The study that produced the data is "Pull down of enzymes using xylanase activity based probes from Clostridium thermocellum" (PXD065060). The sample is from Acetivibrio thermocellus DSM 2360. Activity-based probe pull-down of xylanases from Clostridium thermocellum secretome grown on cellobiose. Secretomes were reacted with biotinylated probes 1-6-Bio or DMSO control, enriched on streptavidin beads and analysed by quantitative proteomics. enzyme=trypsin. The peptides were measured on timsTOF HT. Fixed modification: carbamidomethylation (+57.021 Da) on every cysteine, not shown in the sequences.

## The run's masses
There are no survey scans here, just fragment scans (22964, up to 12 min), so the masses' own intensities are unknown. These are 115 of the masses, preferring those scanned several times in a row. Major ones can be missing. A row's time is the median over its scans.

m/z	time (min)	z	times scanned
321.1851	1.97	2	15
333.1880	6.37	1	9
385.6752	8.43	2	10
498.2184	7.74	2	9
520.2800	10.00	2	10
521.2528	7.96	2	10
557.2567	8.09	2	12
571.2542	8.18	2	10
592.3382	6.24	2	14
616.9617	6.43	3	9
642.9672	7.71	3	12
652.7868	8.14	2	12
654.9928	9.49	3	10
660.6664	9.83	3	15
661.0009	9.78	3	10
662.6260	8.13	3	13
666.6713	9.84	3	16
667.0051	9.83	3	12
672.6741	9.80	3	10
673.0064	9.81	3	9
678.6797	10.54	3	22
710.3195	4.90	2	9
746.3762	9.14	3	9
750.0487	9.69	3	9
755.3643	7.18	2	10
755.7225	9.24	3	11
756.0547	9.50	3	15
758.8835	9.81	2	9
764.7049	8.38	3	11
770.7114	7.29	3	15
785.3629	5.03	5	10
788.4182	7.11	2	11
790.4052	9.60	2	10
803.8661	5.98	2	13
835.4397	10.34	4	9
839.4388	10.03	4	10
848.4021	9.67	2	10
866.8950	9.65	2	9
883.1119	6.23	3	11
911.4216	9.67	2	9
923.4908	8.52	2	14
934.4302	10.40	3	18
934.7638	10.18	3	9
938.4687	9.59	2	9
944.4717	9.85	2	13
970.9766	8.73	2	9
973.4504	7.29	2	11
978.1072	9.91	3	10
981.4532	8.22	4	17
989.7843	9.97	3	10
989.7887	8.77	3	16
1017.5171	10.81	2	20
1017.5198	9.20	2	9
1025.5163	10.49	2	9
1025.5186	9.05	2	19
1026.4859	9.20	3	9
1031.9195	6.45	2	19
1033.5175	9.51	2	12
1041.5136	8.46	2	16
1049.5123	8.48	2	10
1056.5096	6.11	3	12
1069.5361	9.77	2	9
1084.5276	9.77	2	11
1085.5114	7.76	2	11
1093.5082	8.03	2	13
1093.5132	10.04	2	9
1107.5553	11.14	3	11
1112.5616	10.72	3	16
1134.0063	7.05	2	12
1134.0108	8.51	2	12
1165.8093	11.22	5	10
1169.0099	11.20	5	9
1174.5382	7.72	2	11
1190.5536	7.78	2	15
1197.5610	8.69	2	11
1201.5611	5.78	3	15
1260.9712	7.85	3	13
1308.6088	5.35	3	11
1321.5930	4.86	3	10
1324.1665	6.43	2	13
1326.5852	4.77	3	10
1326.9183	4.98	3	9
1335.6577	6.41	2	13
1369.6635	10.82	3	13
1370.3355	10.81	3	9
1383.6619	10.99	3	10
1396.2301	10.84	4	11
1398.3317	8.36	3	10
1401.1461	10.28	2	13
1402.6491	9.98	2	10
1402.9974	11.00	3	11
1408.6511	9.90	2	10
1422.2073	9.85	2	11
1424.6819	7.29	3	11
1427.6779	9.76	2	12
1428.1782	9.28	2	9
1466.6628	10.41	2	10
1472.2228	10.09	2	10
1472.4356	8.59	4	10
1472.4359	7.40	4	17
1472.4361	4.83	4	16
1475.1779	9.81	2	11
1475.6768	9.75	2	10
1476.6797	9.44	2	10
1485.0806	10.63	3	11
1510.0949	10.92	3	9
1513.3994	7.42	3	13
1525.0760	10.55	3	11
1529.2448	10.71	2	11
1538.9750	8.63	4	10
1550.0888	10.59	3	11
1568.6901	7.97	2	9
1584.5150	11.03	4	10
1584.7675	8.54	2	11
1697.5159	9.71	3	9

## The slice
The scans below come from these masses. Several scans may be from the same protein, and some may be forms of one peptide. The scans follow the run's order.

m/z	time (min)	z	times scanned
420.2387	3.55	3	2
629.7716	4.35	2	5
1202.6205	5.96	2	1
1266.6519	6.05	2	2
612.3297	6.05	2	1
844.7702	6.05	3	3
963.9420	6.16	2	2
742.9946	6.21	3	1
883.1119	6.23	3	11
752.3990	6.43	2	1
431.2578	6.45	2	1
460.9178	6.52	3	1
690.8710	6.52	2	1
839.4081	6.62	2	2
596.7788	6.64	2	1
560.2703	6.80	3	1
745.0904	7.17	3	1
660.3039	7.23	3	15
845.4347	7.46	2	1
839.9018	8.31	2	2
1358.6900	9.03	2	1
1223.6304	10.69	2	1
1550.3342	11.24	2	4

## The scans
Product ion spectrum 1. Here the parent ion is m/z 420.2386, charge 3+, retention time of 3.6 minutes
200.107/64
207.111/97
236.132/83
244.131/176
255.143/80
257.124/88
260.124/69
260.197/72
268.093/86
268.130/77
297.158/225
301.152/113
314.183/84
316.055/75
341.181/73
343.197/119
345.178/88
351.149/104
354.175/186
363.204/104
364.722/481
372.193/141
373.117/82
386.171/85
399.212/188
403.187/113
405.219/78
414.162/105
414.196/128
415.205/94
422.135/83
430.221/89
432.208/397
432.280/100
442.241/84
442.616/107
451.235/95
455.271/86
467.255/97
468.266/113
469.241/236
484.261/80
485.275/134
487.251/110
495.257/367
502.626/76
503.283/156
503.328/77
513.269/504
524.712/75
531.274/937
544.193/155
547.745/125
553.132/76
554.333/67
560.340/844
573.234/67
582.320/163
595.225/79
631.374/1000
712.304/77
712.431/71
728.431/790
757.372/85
Marked peaks: 244.131 [b_2] | 260.197 [y_2] | 297.158 [internal-PAGA] | 301.152 [internal-AGAT] | 341.181 [b_7-H2O++] | 364.722 [y_8++] | 414.196 [b_4-H2O] | 432.208 [b_4] | 432.280 [y_4] | 469.241 [internal-PAGATA] | 503.283 [a_5] | 503.328 [y_5] | 513.269 [b_5-H2O] | 531.274 [b_5] | 560.340 [y_6] | 631.374 [y_7] | 728.431 [y_8]
Shortlist:
  KDSTVPAGATAIK (prob. 99%)
Protein: Biotin/lipoyl attachment domain-containing protein (Cthe_0700, A3DDA6)

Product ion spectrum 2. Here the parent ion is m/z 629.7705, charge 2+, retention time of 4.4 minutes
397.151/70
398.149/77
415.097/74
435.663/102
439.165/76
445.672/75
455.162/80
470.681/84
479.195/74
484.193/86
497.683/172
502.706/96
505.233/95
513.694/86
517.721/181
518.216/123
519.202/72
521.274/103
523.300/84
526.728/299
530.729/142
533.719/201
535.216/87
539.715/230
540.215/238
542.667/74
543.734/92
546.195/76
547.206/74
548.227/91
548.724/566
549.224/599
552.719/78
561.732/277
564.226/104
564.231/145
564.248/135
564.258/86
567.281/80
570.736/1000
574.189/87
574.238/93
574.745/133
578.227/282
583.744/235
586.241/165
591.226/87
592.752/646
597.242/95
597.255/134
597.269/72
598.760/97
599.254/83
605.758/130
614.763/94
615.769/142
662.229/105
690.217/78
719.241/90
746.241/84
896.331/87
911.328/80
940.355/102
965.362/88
Marked peaks: none
Shortlist: none found

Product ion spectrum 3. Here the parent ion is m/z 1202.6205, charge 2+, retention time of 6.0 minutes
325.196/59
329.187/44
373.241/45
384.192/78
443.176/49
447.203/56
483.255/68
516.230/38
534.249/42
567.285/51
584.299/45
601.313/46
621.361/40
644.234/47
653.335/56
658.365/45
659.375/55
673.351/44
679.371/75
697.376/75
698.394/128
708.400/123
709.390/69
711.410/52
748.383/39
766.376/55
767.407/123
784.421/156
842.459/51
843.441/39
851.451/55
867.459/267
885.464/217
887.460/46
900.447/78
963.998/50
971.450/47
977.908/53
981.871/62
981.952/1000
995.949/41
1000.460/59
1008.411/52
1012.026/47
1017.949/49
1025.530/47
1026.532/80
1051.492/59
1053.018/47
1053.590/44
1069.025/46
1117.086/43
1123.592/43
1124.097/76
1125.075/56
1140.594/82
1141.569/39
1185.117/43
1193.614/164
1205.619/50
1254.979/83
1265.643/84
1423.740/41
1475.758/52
Marked peaks: 384.192 [b_4] | 483.255 [b_5] | 567.285 [b_6-NH3] | 584.299 [b_6] | 673.351 [y_6] | 679.371 [b_7-H2O] | 697.376 [b_7] | 767.407 [b_8-NH3] | 784.421 [b_8] | 867.459 [b_9-H2O] | 885.464 [b_9] | 1025.530 [y_10] | 1123.592 [y_23++] | 1124.097 [y_23++ isotope] | 1140.594 [b_12] | 1193.614 [y_12]
Shortlist:
  SAPQVTLSTPSAAPAPSPAPAQETK (prob. 90%)
Protein: Biotin/lipoyl attachment domain-containing protein (Cthe_0700, A3DDA6)

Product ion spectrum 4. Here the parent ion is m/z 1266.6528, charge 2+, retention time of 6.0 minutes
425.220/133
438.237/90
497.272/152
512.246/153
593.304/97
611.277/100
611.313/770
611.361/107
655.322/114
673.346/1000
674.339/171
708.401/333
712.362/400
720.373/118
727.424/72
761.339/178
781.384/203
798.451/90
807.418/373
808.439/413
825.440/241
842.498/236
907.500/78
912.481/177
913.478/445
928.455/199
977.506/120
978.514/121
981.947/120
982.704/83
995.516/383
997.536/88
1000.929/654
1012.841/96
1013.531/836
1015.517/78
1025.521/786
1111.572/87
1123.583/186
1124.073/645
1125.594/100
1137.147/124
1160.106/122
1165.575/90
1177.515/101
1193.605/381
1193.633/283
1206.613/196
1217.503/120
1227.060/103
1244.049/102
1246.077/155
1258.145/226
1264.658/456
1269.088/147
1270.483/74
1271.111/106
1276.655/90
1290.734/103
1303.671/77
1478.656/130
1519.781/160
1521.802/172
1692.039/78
Against scan 3, this peptide measures about 128.06 Da heavier. Shared peaks include that scan's y_6, y_10, y_12 and y_23++. Shifted by that mass: that scan's b_4 to 512.246 (b_6 here), b_5 to 611.313 (b_7 here), b_6 to 712.362 (b_8 here), b_7 to 825.440 (b_9 here), b_8 to 912.481 (b_10 here).
Marked peaks: 512.246 [b_6] | 593.304 [b_7-H2O] | 611.313 [b_7] | 673.346 [y_6] | 712.362 [b_8] | 825.440 [b_9] | 912.481 [b_10] | 928.455 [y_9] | 995.516 [b_11-H2O] | 1013.531 [b_11] | 1025.521 [y_10] | 1123.583 [y_23++] | 1193.605 [y_12] | 1258.145 [precursor-NH3++] | 1264.658 [y_13] | 1519.781 [y_16]
Shortlist:
  GASAPQVTLSTPSAAPAPSPAPAQETK (prob. 90%)
Protein: Biotin/lipoyl attachment domain-containing protein (Cthe_0700, A3DDA6)

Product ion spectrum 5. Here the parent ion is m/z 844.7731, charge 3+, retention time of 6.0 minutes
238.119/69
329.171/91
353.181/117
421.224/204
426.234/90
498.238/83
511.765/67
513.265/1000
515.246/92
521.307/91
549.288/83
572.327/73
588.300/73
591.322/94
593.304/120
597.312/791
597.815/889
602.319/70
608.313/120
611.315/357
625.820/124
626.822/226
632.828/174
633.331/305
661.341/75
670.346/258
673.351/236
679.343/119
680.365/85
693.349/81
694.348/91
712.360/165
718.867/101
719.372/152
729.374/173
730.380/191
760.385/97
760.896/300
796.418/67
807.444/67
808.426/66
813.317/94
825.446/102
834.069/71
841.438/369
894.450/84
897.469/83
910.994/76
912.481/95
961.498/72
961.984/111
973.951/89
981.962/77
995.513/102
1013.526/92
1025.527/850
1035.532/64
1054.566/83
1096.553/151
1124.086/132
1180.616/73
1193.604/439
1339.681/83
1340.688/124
Same neutral mass as scan 4, at another charge and at about the same time. Shared peaks include that scan's b_7, b_8, b_9, b_10, b_11, y_6, y_10 and y_12.
Marked peaks: 353.181 [internal-PAPS] | 421.224 [y_8++] | 426.234 [internal-PQVT] | 513.265 [y_10++] | 588.300 [y_12-H2O++] | 593.304 [b_7-H2O] | 597.312 [y_12++] | 597.815 [y_12++ isotope] | 611.315 [b_7] | 632.828 [y_13++] | 673.351 [y_6] | 694.348 [b_8-H2O] | 712.360 [b_8] | 760.385 [y_16++] | 807.444 [b_9-H2O] | 808.426 [b_9-NH3] | 825.446 [b_9] | 841.438 [y_8] | 912.481 [b_10] | 961.498 [y_20++] | 995.513 [b_11-H2O] | 1013.526 [b_11] | 1025.527 [y_10] | 1096.553 [y_11] | 1193.604 [y_12] | 1339.681 [b_15] | 1340.688 [b_15 isotope]
Shortlist:
  GASAPQVTLSTPSAAPAPSPAPAQETK (prob. 90%)
Protein: Biotin/lipoyl attachment domain-containing protein (Cthe_0700, A3DDA6)

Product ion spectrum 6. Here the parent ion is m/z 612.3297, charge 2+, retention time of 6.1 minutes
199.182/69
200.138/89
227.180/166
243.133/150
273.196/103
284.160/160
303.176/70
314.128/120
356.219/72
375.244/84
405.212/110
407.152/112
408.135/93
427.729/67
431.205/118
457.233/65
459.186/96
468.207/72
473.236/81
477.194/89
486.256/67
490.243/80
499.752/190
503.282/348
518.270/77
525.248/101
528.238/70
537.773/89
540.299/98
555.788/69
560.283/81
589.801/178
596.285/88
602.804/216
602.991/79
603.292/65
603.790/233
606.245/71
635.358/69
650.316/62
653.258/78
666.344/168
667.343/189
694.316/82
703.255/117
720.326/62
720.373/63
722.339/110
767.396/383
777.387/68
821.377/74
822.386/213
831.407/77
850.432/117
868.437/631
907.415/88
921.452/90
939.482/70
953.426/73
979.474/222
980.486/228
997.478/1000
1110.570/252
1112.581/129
Marked peaks: 199.182 [a_2] | 243.133 [internal-LE] | 356.219 [b_3] | 486.256 [y_4-NH3] | 490.243 [y_8-H2O++] | 503.282 [y_4] | 540.299 [b_5-H2O] | 555.788 [y_9++] | 666.344 [y_5] | 767.396 [y_6] | 850.432 [b_7] | 868.437 [y_7] | 979.474 [y_8-H2O] | 980.486 [y_8-H2O isotope] | 997.478 [y_8] | 1110.570 [y_9]
Shortlist:
  LLETTYENLK (prob. 99%)
Protein: Uncharacterized protein (Cthe_1372, A3DF75)

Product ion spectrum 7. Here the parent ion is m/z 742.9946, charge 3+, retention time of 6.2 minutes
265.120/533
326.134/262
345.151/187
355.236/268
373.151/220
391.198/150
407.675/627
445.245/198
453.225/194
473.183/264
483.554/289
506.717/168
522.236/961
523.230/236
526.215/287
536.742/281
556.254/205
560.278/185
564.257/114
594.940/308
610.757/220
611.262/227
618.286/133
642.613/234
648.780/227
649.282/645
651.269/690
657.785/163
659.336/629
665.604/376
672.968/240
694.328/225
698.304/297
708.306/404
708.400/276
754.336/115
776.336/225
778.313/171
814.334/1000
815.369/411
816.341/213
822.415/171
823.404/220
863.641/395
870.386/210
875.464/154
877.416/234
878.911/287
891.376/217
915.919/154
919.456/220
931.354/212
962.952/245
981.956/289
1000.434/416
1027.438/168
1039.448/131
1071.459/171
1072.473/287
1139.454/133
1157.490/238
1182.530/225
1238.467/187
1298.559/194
Marked peaks: 326.134 [b_3-H2O] | 391.198 [y_3] | 407.675 [y_6++] | 473.183 [b_4] | 522.236 [y_4] | 648.780 [b_12-H2O++] | 649.282 [y_11++] | 651.269 [y_5] | 657.785 [b_12++] | 698.304 [b_6-H2O] | 814.334 [y_6] | 815.369 [b_7] | 1027.438 [b_9] | 1071.459 [y_9] | 1139.454 [b_10-NH3] | 1182.530 [y_10-H2O]
Shortlist:
  EVDEDKVDPETGVYEMTDR (prob. 99%)
Protein: Protein translocase subunit SecD (secD, A3DDV9)

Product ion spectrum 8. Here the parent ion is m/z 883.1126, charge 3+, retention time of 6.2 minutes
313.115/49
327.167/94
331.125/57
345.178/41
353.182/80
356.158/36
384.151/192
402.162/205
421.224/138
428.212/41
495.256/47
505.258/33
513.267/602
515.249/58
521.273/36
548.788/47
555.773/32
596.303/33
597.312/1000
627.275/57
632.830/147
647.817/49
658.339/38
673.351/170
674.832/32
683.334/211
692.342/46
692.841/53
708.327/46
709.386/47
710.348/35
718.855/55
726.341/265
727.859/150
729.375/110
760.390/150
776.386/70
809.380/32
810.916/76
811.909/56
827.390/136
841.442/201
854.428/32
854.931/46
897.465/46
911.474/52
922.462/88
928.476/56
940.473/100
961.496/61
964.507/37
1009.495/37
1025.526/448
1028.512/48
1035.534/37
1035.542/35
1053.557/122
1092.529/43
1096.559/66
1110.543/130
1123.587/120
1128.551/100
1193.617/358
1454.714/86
Relative to scan 5, this peptide measures about 115.02 Da heavier. Shared peaks include that scan's y_10, y_10++, y_11, y_12, y_12++, y_13++, y_16++ and y_20++. Moved by the same mass: scan 5's b_7 to 726.341 (b_8 here), b_8 to 827.390 (b_9 here), b_9 to 940.473 (b_10 here), b_11 to 1128.551 (b_12 here), b_15 to 1454.714 (b_16 here).
Marked peaks: 313.115 [b_4-H2O] | 327.167 [internal-ASAP] | 331.125 [b_4] | 353.182 [internal-PAPS] | 384.151 [b_5-H2O] | 402.162 [b_5] | 421.224 [y_8++] | 495.256 [internal-PSAAPA] | 505.258 [y_4] | 513.267 [y_10++] | 521.273 [internal-PAPSPA] | 548.788 [y_11++] | 597.312 [y_12++] | 627.275 [b_7] | 632.830 [y_13++] | 673.351 [y_6] | 708.327 [b_8-H2O] | 726.341 [b_8] | 760.390 [y_16++] | 809.380 [b_9-H2O] | 810.916 [y_17++] | 827.390 [b_9] | 841.442 [y_8] | 854.428 [y_18++] | 854.931 [y_18++ isotope] | 922.462 [b_10-H2O] | 928.476 [y_9] | 940.473 [b_10] | 961.496 [y_20++] | 1009.495 [b_11-H2O] | 1025.526 [y_10] | 1096.559 [y_11] | 1110.543 [b_12-H2O] | 1123.587 [y_23++] | 1128.551 [b_12] | 1193.617 [y_12] | 1454.714 [b_16]
Shortlist:
  DGASAPQVTLSTPSAAPAPSPAPAQETK (prob. 99%)
Protein: Biotin/lipoyl attachment domain-containing protein (Cthe_0700, A3DDA6)

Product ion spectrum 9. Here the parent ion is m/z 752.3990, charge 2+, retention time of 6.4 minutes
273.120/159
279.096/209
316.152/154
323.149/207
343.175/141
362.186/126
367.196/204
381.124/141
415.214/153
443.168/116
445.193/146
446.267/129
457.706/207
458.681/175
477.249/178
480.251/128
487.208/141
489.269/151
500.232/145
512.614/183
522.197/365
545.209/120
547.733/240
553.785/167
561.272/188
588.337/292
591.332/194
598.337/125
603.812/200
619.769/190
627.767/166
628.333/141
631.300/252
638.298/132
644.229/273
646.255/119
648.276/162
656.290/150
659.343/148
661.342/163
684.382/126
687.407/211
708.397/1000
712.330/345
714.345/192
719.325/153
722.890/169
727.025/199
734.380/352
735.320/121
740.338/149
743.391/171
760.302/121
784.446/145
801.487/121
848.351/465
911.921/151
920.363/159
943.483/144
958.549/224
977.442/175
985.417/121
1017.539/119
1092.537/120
Marked peaks: 316.152 [b_3] | 445.193 [b_4] | 489.269 [y_4] | 588.337 [y_5] | 659.343 [y_12++] | 687.407 [y_6] | 743.391 [precursor-H2O++] | 958.549 [y_9]
Shortlist:
  SVEETTGIVVNEVK (prob. 90%)
Protein: Alkaline shock response membrane anchor protein AmaP (Cthe_0836, A3DDP2)

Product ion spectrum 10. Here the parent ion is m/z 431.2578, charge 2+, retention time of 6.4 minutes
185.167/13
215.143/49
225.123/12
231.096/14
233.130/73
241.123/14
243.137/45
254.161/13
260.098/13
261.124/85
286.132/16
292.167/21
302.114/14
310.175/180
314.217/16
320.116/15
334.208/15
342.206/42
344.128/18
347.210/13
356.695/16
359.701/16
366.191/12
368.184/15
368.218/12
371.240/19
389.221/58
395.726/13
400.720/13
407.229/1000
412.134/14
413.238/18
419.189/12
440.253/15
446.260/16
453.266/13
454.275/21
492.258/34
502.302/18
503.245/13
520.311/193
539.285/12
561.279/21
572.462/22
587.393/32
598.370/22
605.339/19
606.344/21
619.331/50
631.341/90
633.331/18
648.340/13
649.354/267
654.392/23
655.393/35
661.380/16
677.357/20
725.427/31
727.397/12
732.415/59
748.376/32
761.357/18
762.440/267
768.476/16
Marked peaks: 185.167 [a_2] | 233.130 [internal-PY-CO] | 261.124 [internal-PY] | 292.167 [y_2-H2O] | 310.175 [y_2] | 342.206 [b_3] | 407.229 [y_3] | 502.302 [y_4-H2O] | 503.245 [internal-EIPY] | 520.311 [y_4] | 631.341 [y_5-H2O] | 649.354 [y_5]
Shortlist:
  LVEIPYK (prob. 90%)
Protein: Protein translocase subunit SecD (secD, A3DDV9)

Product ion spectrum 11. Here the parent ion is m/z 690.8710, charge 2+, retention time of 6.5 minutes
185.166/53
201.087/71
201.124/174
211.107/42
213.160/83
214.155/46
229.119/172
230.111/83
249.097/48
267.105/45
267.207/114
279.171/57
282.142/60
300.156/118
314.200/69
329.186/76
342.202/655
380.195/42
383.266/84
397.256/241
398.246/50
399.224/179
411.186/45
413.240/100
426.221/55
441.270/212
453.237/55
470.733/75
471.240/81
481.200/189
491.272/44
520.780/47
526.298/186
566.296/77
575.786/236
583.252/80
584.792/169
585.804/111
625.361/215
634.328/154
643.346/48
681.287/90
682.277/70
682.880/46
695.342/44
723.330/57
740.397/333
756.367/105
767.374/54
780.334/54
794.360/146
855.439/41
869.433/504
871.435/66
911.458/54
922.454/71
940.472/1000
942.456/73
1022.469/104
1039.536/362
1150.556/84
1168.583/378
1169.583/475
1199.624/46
Marked peaks: 185.166 [a_2] | 201.087 [internal-AE] | 201.124 [internal-VE-CO] | 211.107 [internal-VE-H2O] | 213.160 [b_2] | 229.119 [internal-VE] | 282.142 [internal-EVA-H2O] | 300.156 [internal-EVA] | 342.202 [b_3] | 397.256 [y_3] | 399.224 [internal-VEVA] | 426.221 [y_7-H2O++] | 441.270 [b_4] | 470.733 [y_8++] | 481.200 [internal-DVEH] | 526.298 [y_4] | 575.786 [y_10-H2O++] | 584.792 [y_10++] | 625.361 [y_5] | 634.328 [y_11++] | 740.397 [y_6] | 756.367 [b_7] | 855.439 [b_8] | 869.433 [y_7] | 922.454 [y_8-H2O] | 940.472 [y_8] | 1039.536 [y_9] | 1150.556 [y_10-H2O] | 1168.583 [y_10] | 1169.583 [y_10 isotope]
Shortlist:
  IVEVAEDVEHLK (prob. 99%)
Protein: Alcohol dehydrogenase GroES domain protein (Cthe_0388, A3DCE7)

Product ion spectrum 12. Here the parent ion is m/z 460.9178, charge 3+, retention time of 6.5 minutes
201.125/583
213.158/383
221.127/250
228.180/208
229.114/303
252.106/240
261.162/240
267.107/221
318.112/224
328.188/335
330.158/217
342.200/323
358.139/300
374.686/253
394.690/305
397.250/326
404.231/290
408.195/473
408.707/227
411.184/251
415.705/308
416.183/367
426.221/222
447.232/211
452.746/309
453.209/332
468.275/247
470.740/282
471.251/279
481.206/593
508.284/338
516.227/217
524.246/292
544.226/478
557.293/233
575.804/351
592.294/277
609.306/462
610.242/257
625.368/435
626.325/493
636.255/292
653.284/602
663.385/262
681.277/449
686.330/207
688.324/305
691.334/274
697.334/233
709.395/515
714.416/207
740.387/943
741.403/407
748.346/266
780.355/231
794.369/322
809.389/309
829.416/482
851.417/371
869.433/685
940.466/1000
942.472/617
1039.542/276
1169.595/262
Same neutral mass as scan 11, at another charge and at about the same time. Recurring here: that scan's b_3, y_3, y_5, y_6, y_7, y_8, y_8++ and y_9.
Marked peaks: 213.158 [b_2] | 342.200 [b_3] | 397.250 [y_3] | 426.221 [y_7-H2O++] | 470.740 [y_8++] | 508.284 [y_4-H2O] | 625.368 [y_5] | 740.387 [y_6] | 851.417 [y_7-H2O] | 869.433 [y_7] | 940.466 [y_8] | 1039.542 [y_9]
Shortlist:
  IVEVAEDVEHLK (prob. 99%)
Protein: Alcohol dehydrogenase GroES domain protein (Cthe_0388, A3DCE7)

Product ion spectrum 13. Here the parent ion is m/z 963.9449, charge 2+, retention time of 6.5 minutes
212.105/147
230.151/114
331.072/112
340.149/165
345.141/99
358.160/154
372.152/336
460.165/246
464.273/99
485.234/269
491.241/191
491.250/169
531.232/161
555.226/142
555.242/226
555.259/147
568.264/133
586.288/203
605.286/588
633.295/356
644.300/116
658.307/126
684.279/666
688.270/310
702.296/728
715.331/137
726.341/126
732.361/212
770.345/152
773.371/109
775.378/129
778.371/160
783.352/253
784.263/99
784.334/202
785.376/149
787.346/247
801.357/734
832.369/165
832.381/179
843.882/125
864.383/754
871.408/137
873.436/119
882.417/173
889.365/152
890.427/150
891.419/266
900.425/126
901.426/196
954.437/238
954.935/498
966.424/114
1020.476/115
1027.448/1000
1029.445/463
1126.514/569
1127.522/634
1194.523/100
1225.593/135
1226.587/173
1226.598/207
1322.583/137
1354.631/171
Marked peaks: 340.149 [b_3-H2O] | 345.141 [internal-TNE] | 358.160 [b_3] | 372.152 [internal-NQE] | 460.165 [internal-DTNE] | 491.250 [y_4] | 555.242 [b_5-H2O] | 605.286 [y_5] | 684.279 [b_6-H2O] | 702.296 [b_6] | 726.341 [y_12-NH3++] | 783.352 [b_7-H2O] | 784.334 [b_7-NH3] | 785.376 [y_13++] | 801.357 [b_7] | 864.383 [y_7] | 882.417 [b_8-H2O] | 890.427 [y_15-H2O++] | 900.425 [b_8] | 954.935 [precursor-H2O++] | 1027.448 [y_8] | 1126.514 [y_9] | 1127.522 [y_9 isotope] | 1225.593 [y_10] | 1226.587 [y_10 isotope] | 1322.583 [b_11] | 1354.631 [y_11]
Shortlist:
  EIDTNEVVYCVNQESK (prob. 99%)
Protein: Lipoprotein (Cthe_1828, A3DGH0)

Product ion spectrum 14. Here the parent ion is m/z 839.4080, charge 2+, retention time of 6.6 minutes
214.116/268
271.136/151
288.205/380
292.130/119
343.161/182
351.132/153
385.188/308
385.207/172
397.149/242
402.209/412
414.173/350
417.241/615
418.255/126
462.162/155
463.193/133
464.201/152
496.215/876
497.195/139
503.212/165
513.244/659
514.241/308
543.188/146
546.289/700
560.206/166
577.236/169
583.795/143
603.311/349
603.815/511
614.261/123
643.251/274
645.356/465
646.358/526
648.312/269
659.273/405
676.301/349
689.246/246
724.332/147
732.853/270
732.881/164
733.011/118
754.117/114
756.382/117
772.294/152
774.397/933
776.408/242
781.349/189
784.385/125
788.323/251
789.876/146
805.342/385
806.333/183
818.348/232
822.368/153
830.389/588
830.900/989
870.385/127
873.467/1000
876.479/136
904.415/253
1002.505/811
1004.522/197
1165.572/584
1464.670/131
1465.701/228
Marked peaks: 214.116 [b_2] | 271.136 [b_3] | 288.205 [y_2] | 292.130 [internal-QY] | 385.188 [b_4] | 414.173 [internal-NGNQ] | 417.241 [y_3] | 463.193 [internal-GNQY] | 496.215 [b_5-NH3] | 513.244 [b_5] | 546.289 [y_4] | 645.356 [y_5] | 648.312 [a_6] | 659.273 [b_6-NH3] | 676.301 [b_6] | 724.332 [y_12-NH3++] | 732.853 [y_12++] | 756.382 [y_6-H2O] | 774.397 [y_6] | 781.349 [y_13-NH3++] | 788.323 [b_7-NH3] | 789.876 [y_13++] | 805.342 [b_7] | 830.389 [precursor-H2O++] | 830.900 [precursor-NH3++] | 873.467 [y_7] | 904.415 [b_8] | 1002.505 [y_8] | 1165.572 [y_9] | 1464.670 [y_12]
Shortlist:
  VNGNQYEVEVEEIR (prob. 99%)
Protein: Biotin/lipoyl attachment domain-containing protein (Cthe_0700, A3DDA6)

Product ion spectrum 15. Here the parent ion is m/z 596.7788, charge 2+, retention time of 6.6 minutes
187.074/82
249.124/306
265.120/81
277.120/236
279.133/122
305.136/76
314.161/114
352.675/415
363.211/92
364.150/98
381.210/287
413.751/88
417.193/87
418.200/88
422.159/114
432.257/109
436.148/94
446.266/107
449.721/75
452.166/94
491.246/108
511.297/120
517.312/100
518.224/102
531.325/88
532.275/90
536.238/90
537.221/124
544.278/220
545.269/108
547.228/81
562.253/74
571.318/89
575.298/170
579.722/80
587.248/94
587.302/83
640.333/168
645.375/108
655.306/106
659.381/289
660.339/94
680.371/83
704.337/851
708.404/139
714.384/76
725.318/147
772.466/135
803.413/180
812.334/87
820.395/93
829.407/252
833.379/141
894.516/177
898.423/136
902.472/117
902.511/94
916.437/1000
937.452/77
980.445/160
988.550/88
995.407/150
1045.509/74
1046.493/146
Marked peaks: 249.124 [a_2] | 277.120 [b_2] | 364.150 [b_3] | 381.210 [y_3] | 449.721 [y_8-H2O++] | 544.278 [y_4] | 640.333 [y_5-NH3] | 714.384 [y_6] | 812.334 [b_7] | 829.407 [y_7] | 898.423 [y_8-H2O] | 916.437 [y_8]
Shortlist:
  FESN(deam)GLYFSK (prob. 99%)
Protein: Uncharacterized protein (Cthe_1372, A3DF75)

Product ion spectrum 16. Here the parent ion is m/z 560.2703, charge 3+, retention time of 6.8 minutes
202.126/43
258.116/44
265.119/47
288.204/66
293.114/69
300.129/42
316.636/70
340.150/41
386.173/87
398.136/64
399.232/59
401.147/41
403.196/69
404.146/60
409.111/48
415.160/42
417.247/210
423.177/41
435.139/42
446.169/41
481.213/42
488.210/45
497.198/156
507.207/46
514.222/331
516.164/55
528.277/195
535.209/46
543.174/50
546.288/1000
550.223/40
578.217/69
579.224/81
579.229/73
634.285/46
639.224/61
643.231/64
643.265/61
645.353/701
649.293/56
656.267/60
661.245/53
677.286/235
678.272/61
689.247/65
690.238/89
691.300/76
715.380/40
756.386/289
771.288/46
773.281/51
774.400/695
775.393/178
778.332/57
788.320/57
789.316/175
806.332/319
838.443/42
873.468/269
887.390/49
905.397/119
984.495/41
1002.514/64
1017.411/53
Compared with scan 14, this peptide measures about 0.99 Da heavier. Recurring here: that scan's y_2, y_3, y_4, y_5, y_6, y_7 and y_8. Shifted by that mass: that scan's b_4 to 386.173, b_5 to 514.222, b_6 to 677.286, b_7 to 806.332, b_8 to 905.397.
Marked peaks: 265.119 [internal-YE-CO] | 288.204 [y_2] | 293.114 [internal-YE] | 300.129 [internal-GNQ] | 386.173 [b_4] | 399.232 [y_3-H2O] | 415.160 [internal-N(deam)GNQ] | 417.247 [y_3] | 497.198 [b_5-NH3] | 514.222 [b_5] | 528.277 [y_4-H2O] | 546.288 [y_4] | 645.353 [y_5] | 649.293 [a_6] | 677.286 [b_6] | 756.386 [y_6-H2O] | 774.400 [y_6] | 778.332 [a_7] | 788.320 [b_7-H2O] | 789.316 [b_7-NH3] | 806.332 [b_7] | 873.468 [y_7] | 887.390 [b_8-H2O] | 905.397 [b_8] | 984.495 [y_8-H2O] | 1002.514 [y_8] | 1017.411 [b_9-NH3]
Shortlist:
  VN(deam)GNQYEVEVEEIR (prob. 90%)
Protein: Biotin/lipoyl attachment domain-containing protein (Cthe_0700, A3DDA6)

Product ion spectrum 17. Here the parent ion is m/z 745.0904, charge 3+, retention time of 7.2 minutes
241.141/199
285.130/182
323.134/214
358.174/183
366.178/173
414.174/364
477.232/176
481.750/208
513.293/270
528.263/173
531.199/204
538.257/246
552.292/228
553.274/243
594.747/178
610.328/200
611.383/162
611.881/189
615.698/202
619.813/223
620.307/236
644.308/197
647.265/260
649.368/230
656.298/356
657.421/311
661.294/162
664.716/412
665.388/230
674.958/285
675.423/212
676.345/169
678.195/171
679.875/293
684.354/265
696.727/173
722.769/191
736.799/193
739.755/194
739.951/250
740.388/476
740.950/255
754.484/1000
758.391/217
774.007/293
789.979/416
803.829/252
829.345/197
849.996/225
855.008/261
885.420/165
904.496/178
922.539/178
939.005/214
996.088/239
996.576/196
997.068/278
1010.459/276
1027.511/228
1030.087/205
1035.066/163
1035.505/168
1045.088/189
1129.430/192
Marked peaks: 366.178 [internal-HEV] | 414.174 [internal-EFH] | 611.383 [y_11++] | 611.881 [y_11++ isotope] | 619.813 [b_10++] | 656.298 [b_5] | 657.421 [y_6] | 675.423 [y_12++] | 676.345 [b_11++] | 739.951 [y_13++] | 740.388 [b_12++] | 754.484 [y_7] | 922.539 [y_16++] | 996.088 [y_17++] | 1035.066 [b_18-H2O++]
Shortlist:
  IEFHEVEKPELKPGQVLIK (prob. 99%)
Protein: Alcohol dehydrogenase GroES domain protein (Cthe_0388, A3DCE7)

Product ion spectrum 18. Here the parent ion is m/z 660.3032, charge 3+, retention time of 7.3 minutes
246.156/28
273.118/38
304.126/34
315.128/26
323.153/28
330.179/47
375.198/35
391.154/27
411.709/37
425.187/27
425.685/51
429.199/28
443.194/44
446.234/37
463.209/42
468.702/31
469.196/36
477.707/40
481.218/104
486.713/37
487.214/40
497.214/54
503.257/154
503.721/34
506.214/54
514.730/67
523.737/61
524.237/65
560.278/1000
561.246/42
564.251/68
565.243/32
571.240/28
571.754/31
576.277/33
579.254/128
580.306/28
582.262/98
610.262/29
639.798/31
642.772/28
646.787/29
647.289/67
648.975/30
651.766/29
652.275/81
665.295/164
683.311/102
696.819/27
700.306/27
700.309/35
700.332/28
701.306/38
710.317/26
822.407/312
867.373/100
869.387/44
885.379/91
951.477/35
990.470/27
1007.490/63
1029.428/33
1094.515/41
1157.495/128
Marked peaks: none
Shortlist: unidentified

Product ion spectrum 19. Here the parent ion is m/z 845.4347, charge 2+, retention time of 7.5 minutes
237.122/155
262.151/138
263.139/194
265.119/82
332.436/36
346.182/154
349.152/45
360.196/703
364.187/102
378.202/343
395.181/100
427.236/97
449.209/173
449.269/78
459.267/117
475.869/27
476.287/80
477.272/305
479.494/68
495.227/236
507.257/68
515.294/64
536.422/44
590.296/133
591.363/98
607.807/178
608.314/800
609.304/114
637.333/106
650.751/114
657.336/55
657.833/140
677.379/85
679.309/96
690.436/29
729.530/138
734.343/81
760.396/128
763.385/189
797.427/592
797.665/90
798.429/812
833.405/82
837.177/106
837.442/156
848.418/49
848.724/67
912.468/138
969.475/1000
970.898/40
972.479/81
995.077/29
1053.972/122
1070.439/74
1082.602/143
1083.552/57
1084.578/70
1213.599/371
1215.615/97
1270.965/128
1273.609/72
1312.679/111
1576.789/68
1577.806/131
Marked peaks: 237.122 [internal-TY-CO] | 262.151 [y_2] | 263.139 [internal-YV] | 265.119 [internal-TY] | 360.196 [b_3-H2O] | 364.187 [internal-TYV] | 378.202 [b_3] | 459.267 [b_4-H2O] | 476.287 [y_4] | 477.272 [b_4] | 495.227 [internal-TYVM] | 590.296 [b_5-H2O] | 607.807 [b_11++] | 608.314 [b_5] | 760.396 [b_7-H2O] | 797.427 [y_7] | 912.468 [y_8] | 969.475 [y_9] | 972.479 [b_9-H2O] | 1213.599 [y_11] | 1312.679 [y_12] | 1576.789 [y_14]
Shortlist:
  ITYVMIGDPSHTLSR (prob. 99%)
Protein: Alkyl hydroperoxide reductase C (Cthe_1965, A3DGV4)

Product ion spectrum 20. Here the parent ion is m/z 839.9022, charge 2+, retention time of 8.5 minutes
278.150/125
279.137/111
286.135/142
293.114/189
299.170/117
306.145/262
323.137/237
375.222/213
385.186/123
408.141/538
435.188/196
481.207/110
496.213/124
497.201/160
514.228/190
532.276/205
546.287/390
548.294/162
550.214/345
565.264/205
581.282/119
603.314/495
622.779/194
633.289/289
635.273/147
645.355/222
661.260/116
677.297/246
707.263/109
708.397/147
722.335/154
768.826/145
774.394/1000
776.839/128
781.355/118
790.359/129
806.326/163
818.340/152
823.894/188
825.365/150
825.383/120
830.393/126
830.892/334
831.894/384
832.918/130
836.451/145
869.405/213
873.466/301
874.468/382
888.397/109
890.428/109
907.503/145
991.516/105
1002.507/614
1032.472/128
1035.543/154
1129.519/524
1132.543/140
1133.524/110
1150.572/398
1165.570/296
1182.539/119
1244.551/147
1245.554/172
Same neutral mass as scan 16, in a different charge state, but 2 min later. Shared peaks include scan 16's b_5, b_6, b_7, y_4, y_5, y_6, y_7 and y_8.
Marked peaks: 496.213 [b_5-H2O] | 497.201 [b_5-NH3] | 514.228 [b_5] | 546.287 [y_4] | 645.355 [y_5] | 677.297 [b_6] | 774.394 [y_6] | 781.355 [y_13-H2O++] | 790.359 [y_13++] | 806.326 [b_7] | 830.892 [precursor-H2O++] | 873.466 [y_7] | 1002.507 [y_8] | 1133.524 [b_10] | 1165.570 [y_9] | 1244.551 [b_11-H2O] | 1245.554 [b_11-H2O isotope]
Shortlist:
  VN(deam)GNQYEVEVEEIR (prob. 85%)
  VNGN(deam)QYEVEVEEIR (prob. 10%)
  VNGNQ(deam)YEVEVEEIR (prob. 5%)
The peaks do not settle the modification site.
Protein: Biotin/lipoyl attachment domain-containing protein (Cthe_0700, A3DDA6)

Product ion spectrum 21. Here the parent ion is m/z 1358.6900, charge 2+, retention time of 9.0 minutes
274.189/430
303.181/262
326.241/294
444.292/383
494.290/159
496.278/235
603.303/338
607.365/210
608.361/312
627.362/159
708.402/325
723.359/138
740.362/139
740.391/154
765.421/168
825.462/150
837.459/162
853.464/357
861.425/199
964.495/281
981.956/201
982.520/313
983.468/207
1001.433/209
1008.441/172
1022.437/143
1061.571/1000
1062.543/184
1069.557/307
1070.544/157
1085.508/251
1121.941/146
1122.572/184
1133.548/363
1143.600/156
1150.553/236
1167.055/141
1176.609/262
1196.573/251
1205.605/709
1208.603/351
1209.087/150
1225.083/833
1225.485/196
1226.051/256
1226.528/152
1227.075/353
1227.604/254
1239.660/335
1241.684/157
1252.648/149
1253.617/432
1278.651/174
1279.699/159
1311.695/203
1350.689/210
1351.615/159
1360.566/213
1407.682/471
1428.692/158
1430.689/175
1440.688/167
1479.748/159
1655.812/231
Marked peaks: 274.189 [y_2] | 326.241 [b_3] | 444.292 [y_4] | 494.290 [b_5-NH3] | 607.365 [y_5] | 723.359 [b_7-NH3] | 740.391 [b_7] | 853.464 [b_8] | 964.495 [b_9-H2O] | 982.520 [b_9] | 1061.571 [y_9] | 1069.557 [b_10] | 1122.572 [b_11-H2O] | 1176.609 [y_10] | 1239.660 [b_12] | 1655.812 [b_16]
Shortlist:
  IVLQGNDIESAVAETDPQTQYGIVR (prob. 90%)
Protein: Protein translocase subunit SecD (secD, A3DDV9)

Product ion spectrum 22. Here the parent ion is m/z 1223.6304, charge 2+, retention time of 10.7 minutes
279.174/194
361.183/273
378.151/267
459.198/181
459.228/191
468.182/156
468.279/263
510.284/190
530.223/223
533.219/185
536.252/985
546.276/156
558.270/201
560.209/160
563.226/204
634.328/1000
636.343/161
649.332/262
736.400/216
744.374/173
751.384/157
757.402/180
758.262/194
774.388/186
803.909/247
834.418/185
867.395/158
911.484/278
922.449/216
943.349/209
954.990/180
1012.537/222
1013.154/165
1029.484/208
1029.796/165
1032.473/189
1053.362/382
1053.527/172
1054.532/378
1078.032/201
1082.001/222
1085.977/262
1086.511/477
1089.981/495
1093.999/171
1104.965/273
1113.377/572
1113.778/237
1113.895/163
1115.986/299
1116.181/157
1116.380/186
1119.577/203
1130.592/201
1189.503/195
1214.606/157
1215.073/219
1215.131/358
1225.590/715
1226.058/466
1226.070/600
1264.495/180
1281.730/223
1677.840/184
Marked peaks: 536.252 [b_5] | 634.328 [y_5] | 649.332 [b_6] | 1054.532 [y_9] | 1214.606 [precursor-NH3++] | 1677.840 [y_16-H2O]
Shortlist:
  GMAYIITTGSPLSVSGYLPQSFR via the M+1 peak (prob. 45%)
  another sequence or form (prob. 55%)
Protein: Inner-membrane translocator (Cthe_0392, A3DCF1), if the peptide is right

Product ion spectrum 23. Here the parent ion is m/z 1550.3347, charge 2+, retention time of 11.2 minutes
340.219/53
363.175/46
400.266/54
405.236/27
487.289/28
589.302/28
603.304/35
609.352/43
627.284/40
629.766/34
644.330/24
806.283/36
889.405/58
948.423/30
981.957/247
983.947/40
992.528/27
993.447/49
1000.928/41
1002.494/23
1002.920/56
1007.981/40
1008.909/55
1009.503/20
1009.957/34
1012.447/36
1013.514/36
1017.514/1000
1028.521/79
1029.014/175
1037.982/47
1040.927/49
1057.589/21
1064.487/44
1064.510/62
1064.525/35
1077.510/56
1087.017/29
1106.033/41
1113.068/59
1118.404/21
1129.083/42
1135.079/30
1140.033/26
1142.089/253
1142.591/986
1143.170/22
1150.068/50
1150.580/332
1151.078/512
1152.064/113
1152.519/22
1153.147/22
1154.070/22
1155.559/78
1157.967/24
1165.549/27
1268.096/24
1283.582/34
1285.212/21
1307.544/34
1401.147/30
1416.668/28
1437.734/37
Marked peaks: none
Shortlist: none found

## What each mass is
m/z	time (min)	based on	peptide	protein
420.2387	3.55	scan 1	KDSTVPAGATAIK	Biotin/lipoyl attachment domain-containing protein (A3DDA6)
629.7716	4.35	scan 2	unknown	-
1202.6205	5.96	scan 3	SAPQVTLSTPSAAPAPSPAPAQETK	Biotin/lipoyl attachment domain-containing protein (A3DDA6)
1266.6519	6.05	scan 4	GASAPQVTLSTPSAAPAPSPAPAQETK	Biotin/lipoyl attachment domain-containing protein (A3DDA6)
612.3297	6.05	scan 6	LLETTYENLK	Uncharacterized protein (A3DF75)
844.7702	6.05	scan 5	GASAPQVTLSTPSAAPAPSPAPAQETK	Biotin/lipoyl attachment domain-containing protein (A3DDA6)
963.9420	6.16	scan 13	EIDTNEVVYCVNQESK	Lipoprotein (A3DGH0)
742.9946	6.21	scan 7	EVDEDKVDPETGVYEMTDR	secD
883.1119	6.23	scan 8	DGASAPQVTLSTPSAAPAPSPAPAQETK	Biotin/lipoyl attachment domain-containing protein (A3DDA6)
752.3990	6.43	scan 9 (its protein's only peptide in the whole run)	SVEETTGIVVNEVK	Alkaline shock response membrane anchor protein AmaP (A3DDP2) (rests on one peptide)
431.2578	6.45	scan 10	LVEIPYK	secD
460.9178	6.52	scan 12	IVEVAEDVEHLK	Alcohol dehydrogenase GroES domain protein (A3DCE7)
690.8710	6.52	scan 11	IVEVAEDVEHLK	Alcohol dehydrogenase GroES domain protein (A3DCE7)
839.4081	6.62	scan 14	VNGNQYEVEVEEIR	Biotin/lipoyl attachment domain-containing protein (A3DDA6)
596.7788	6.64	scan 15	FESN(deam)GLYFSK	Uncharacterized protein (A3DF75)
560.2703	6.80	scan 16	VN(deam)GNQYEVEVEEIR	Biotin/lipoyl attachment domain-containing protein (A3DDA6)
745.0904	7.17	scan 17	IEFHEVEKPELKPGQVLIK	Alcohol dehydrogenase GroES domain protein (A3DCE7)
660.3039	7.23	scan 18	unknown	-
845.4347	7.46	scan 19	ITYVMIGDPSHTLSR	Alkyl hydroperoxide reductase C (A3DGV4)
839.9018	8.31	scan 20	VN(deam)GNQYEVEVEEIR (site uncertain)	Biotin/lipoyl attachment domain-containing protein (A3DDA6)
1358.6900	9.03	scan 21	IVLQGNDIESAVAETDPQTQYGIVR	secD
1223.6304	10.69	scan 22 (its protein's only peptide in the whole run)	GMAYIITTGSPLSVSGYLPQSFR via the M+1 peak (only a guess)	Inner-membrane translocator (A3DCF1), if the peptide is right (rests on one peptide)
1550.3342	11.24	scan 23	unknown	-

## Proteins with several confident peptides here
- Scans 1, 3, 4, 5, 8, 14, 16 and 20: 5 peptides of Biotin/lipoyl attachment domain-containing protein (Cthe_0700, A3DDA6). These scans cover residues 8-49 and 55-67 of its 132 residues.
- Scans 6 and 15: 2 peptides of Uncharacterized protein (Cthe_1372, A3DF75). These scans cover residues 76-85 and 105-114 of its 152 residues.
- Scans 7, 10 and 21: 3 peptides of Protein translocase subunit SecD (secD, A3DDV9). These scans cover residues 101-107 and 132-175 of its 445 residues.
- Scans 11, 12 and 17: 2 peptides of Alcohol dehydrogenase GroES domain protein (Cthe_0388, A3DCE7). These scans cover residues 12-30 and 65-76 of its 344 residues.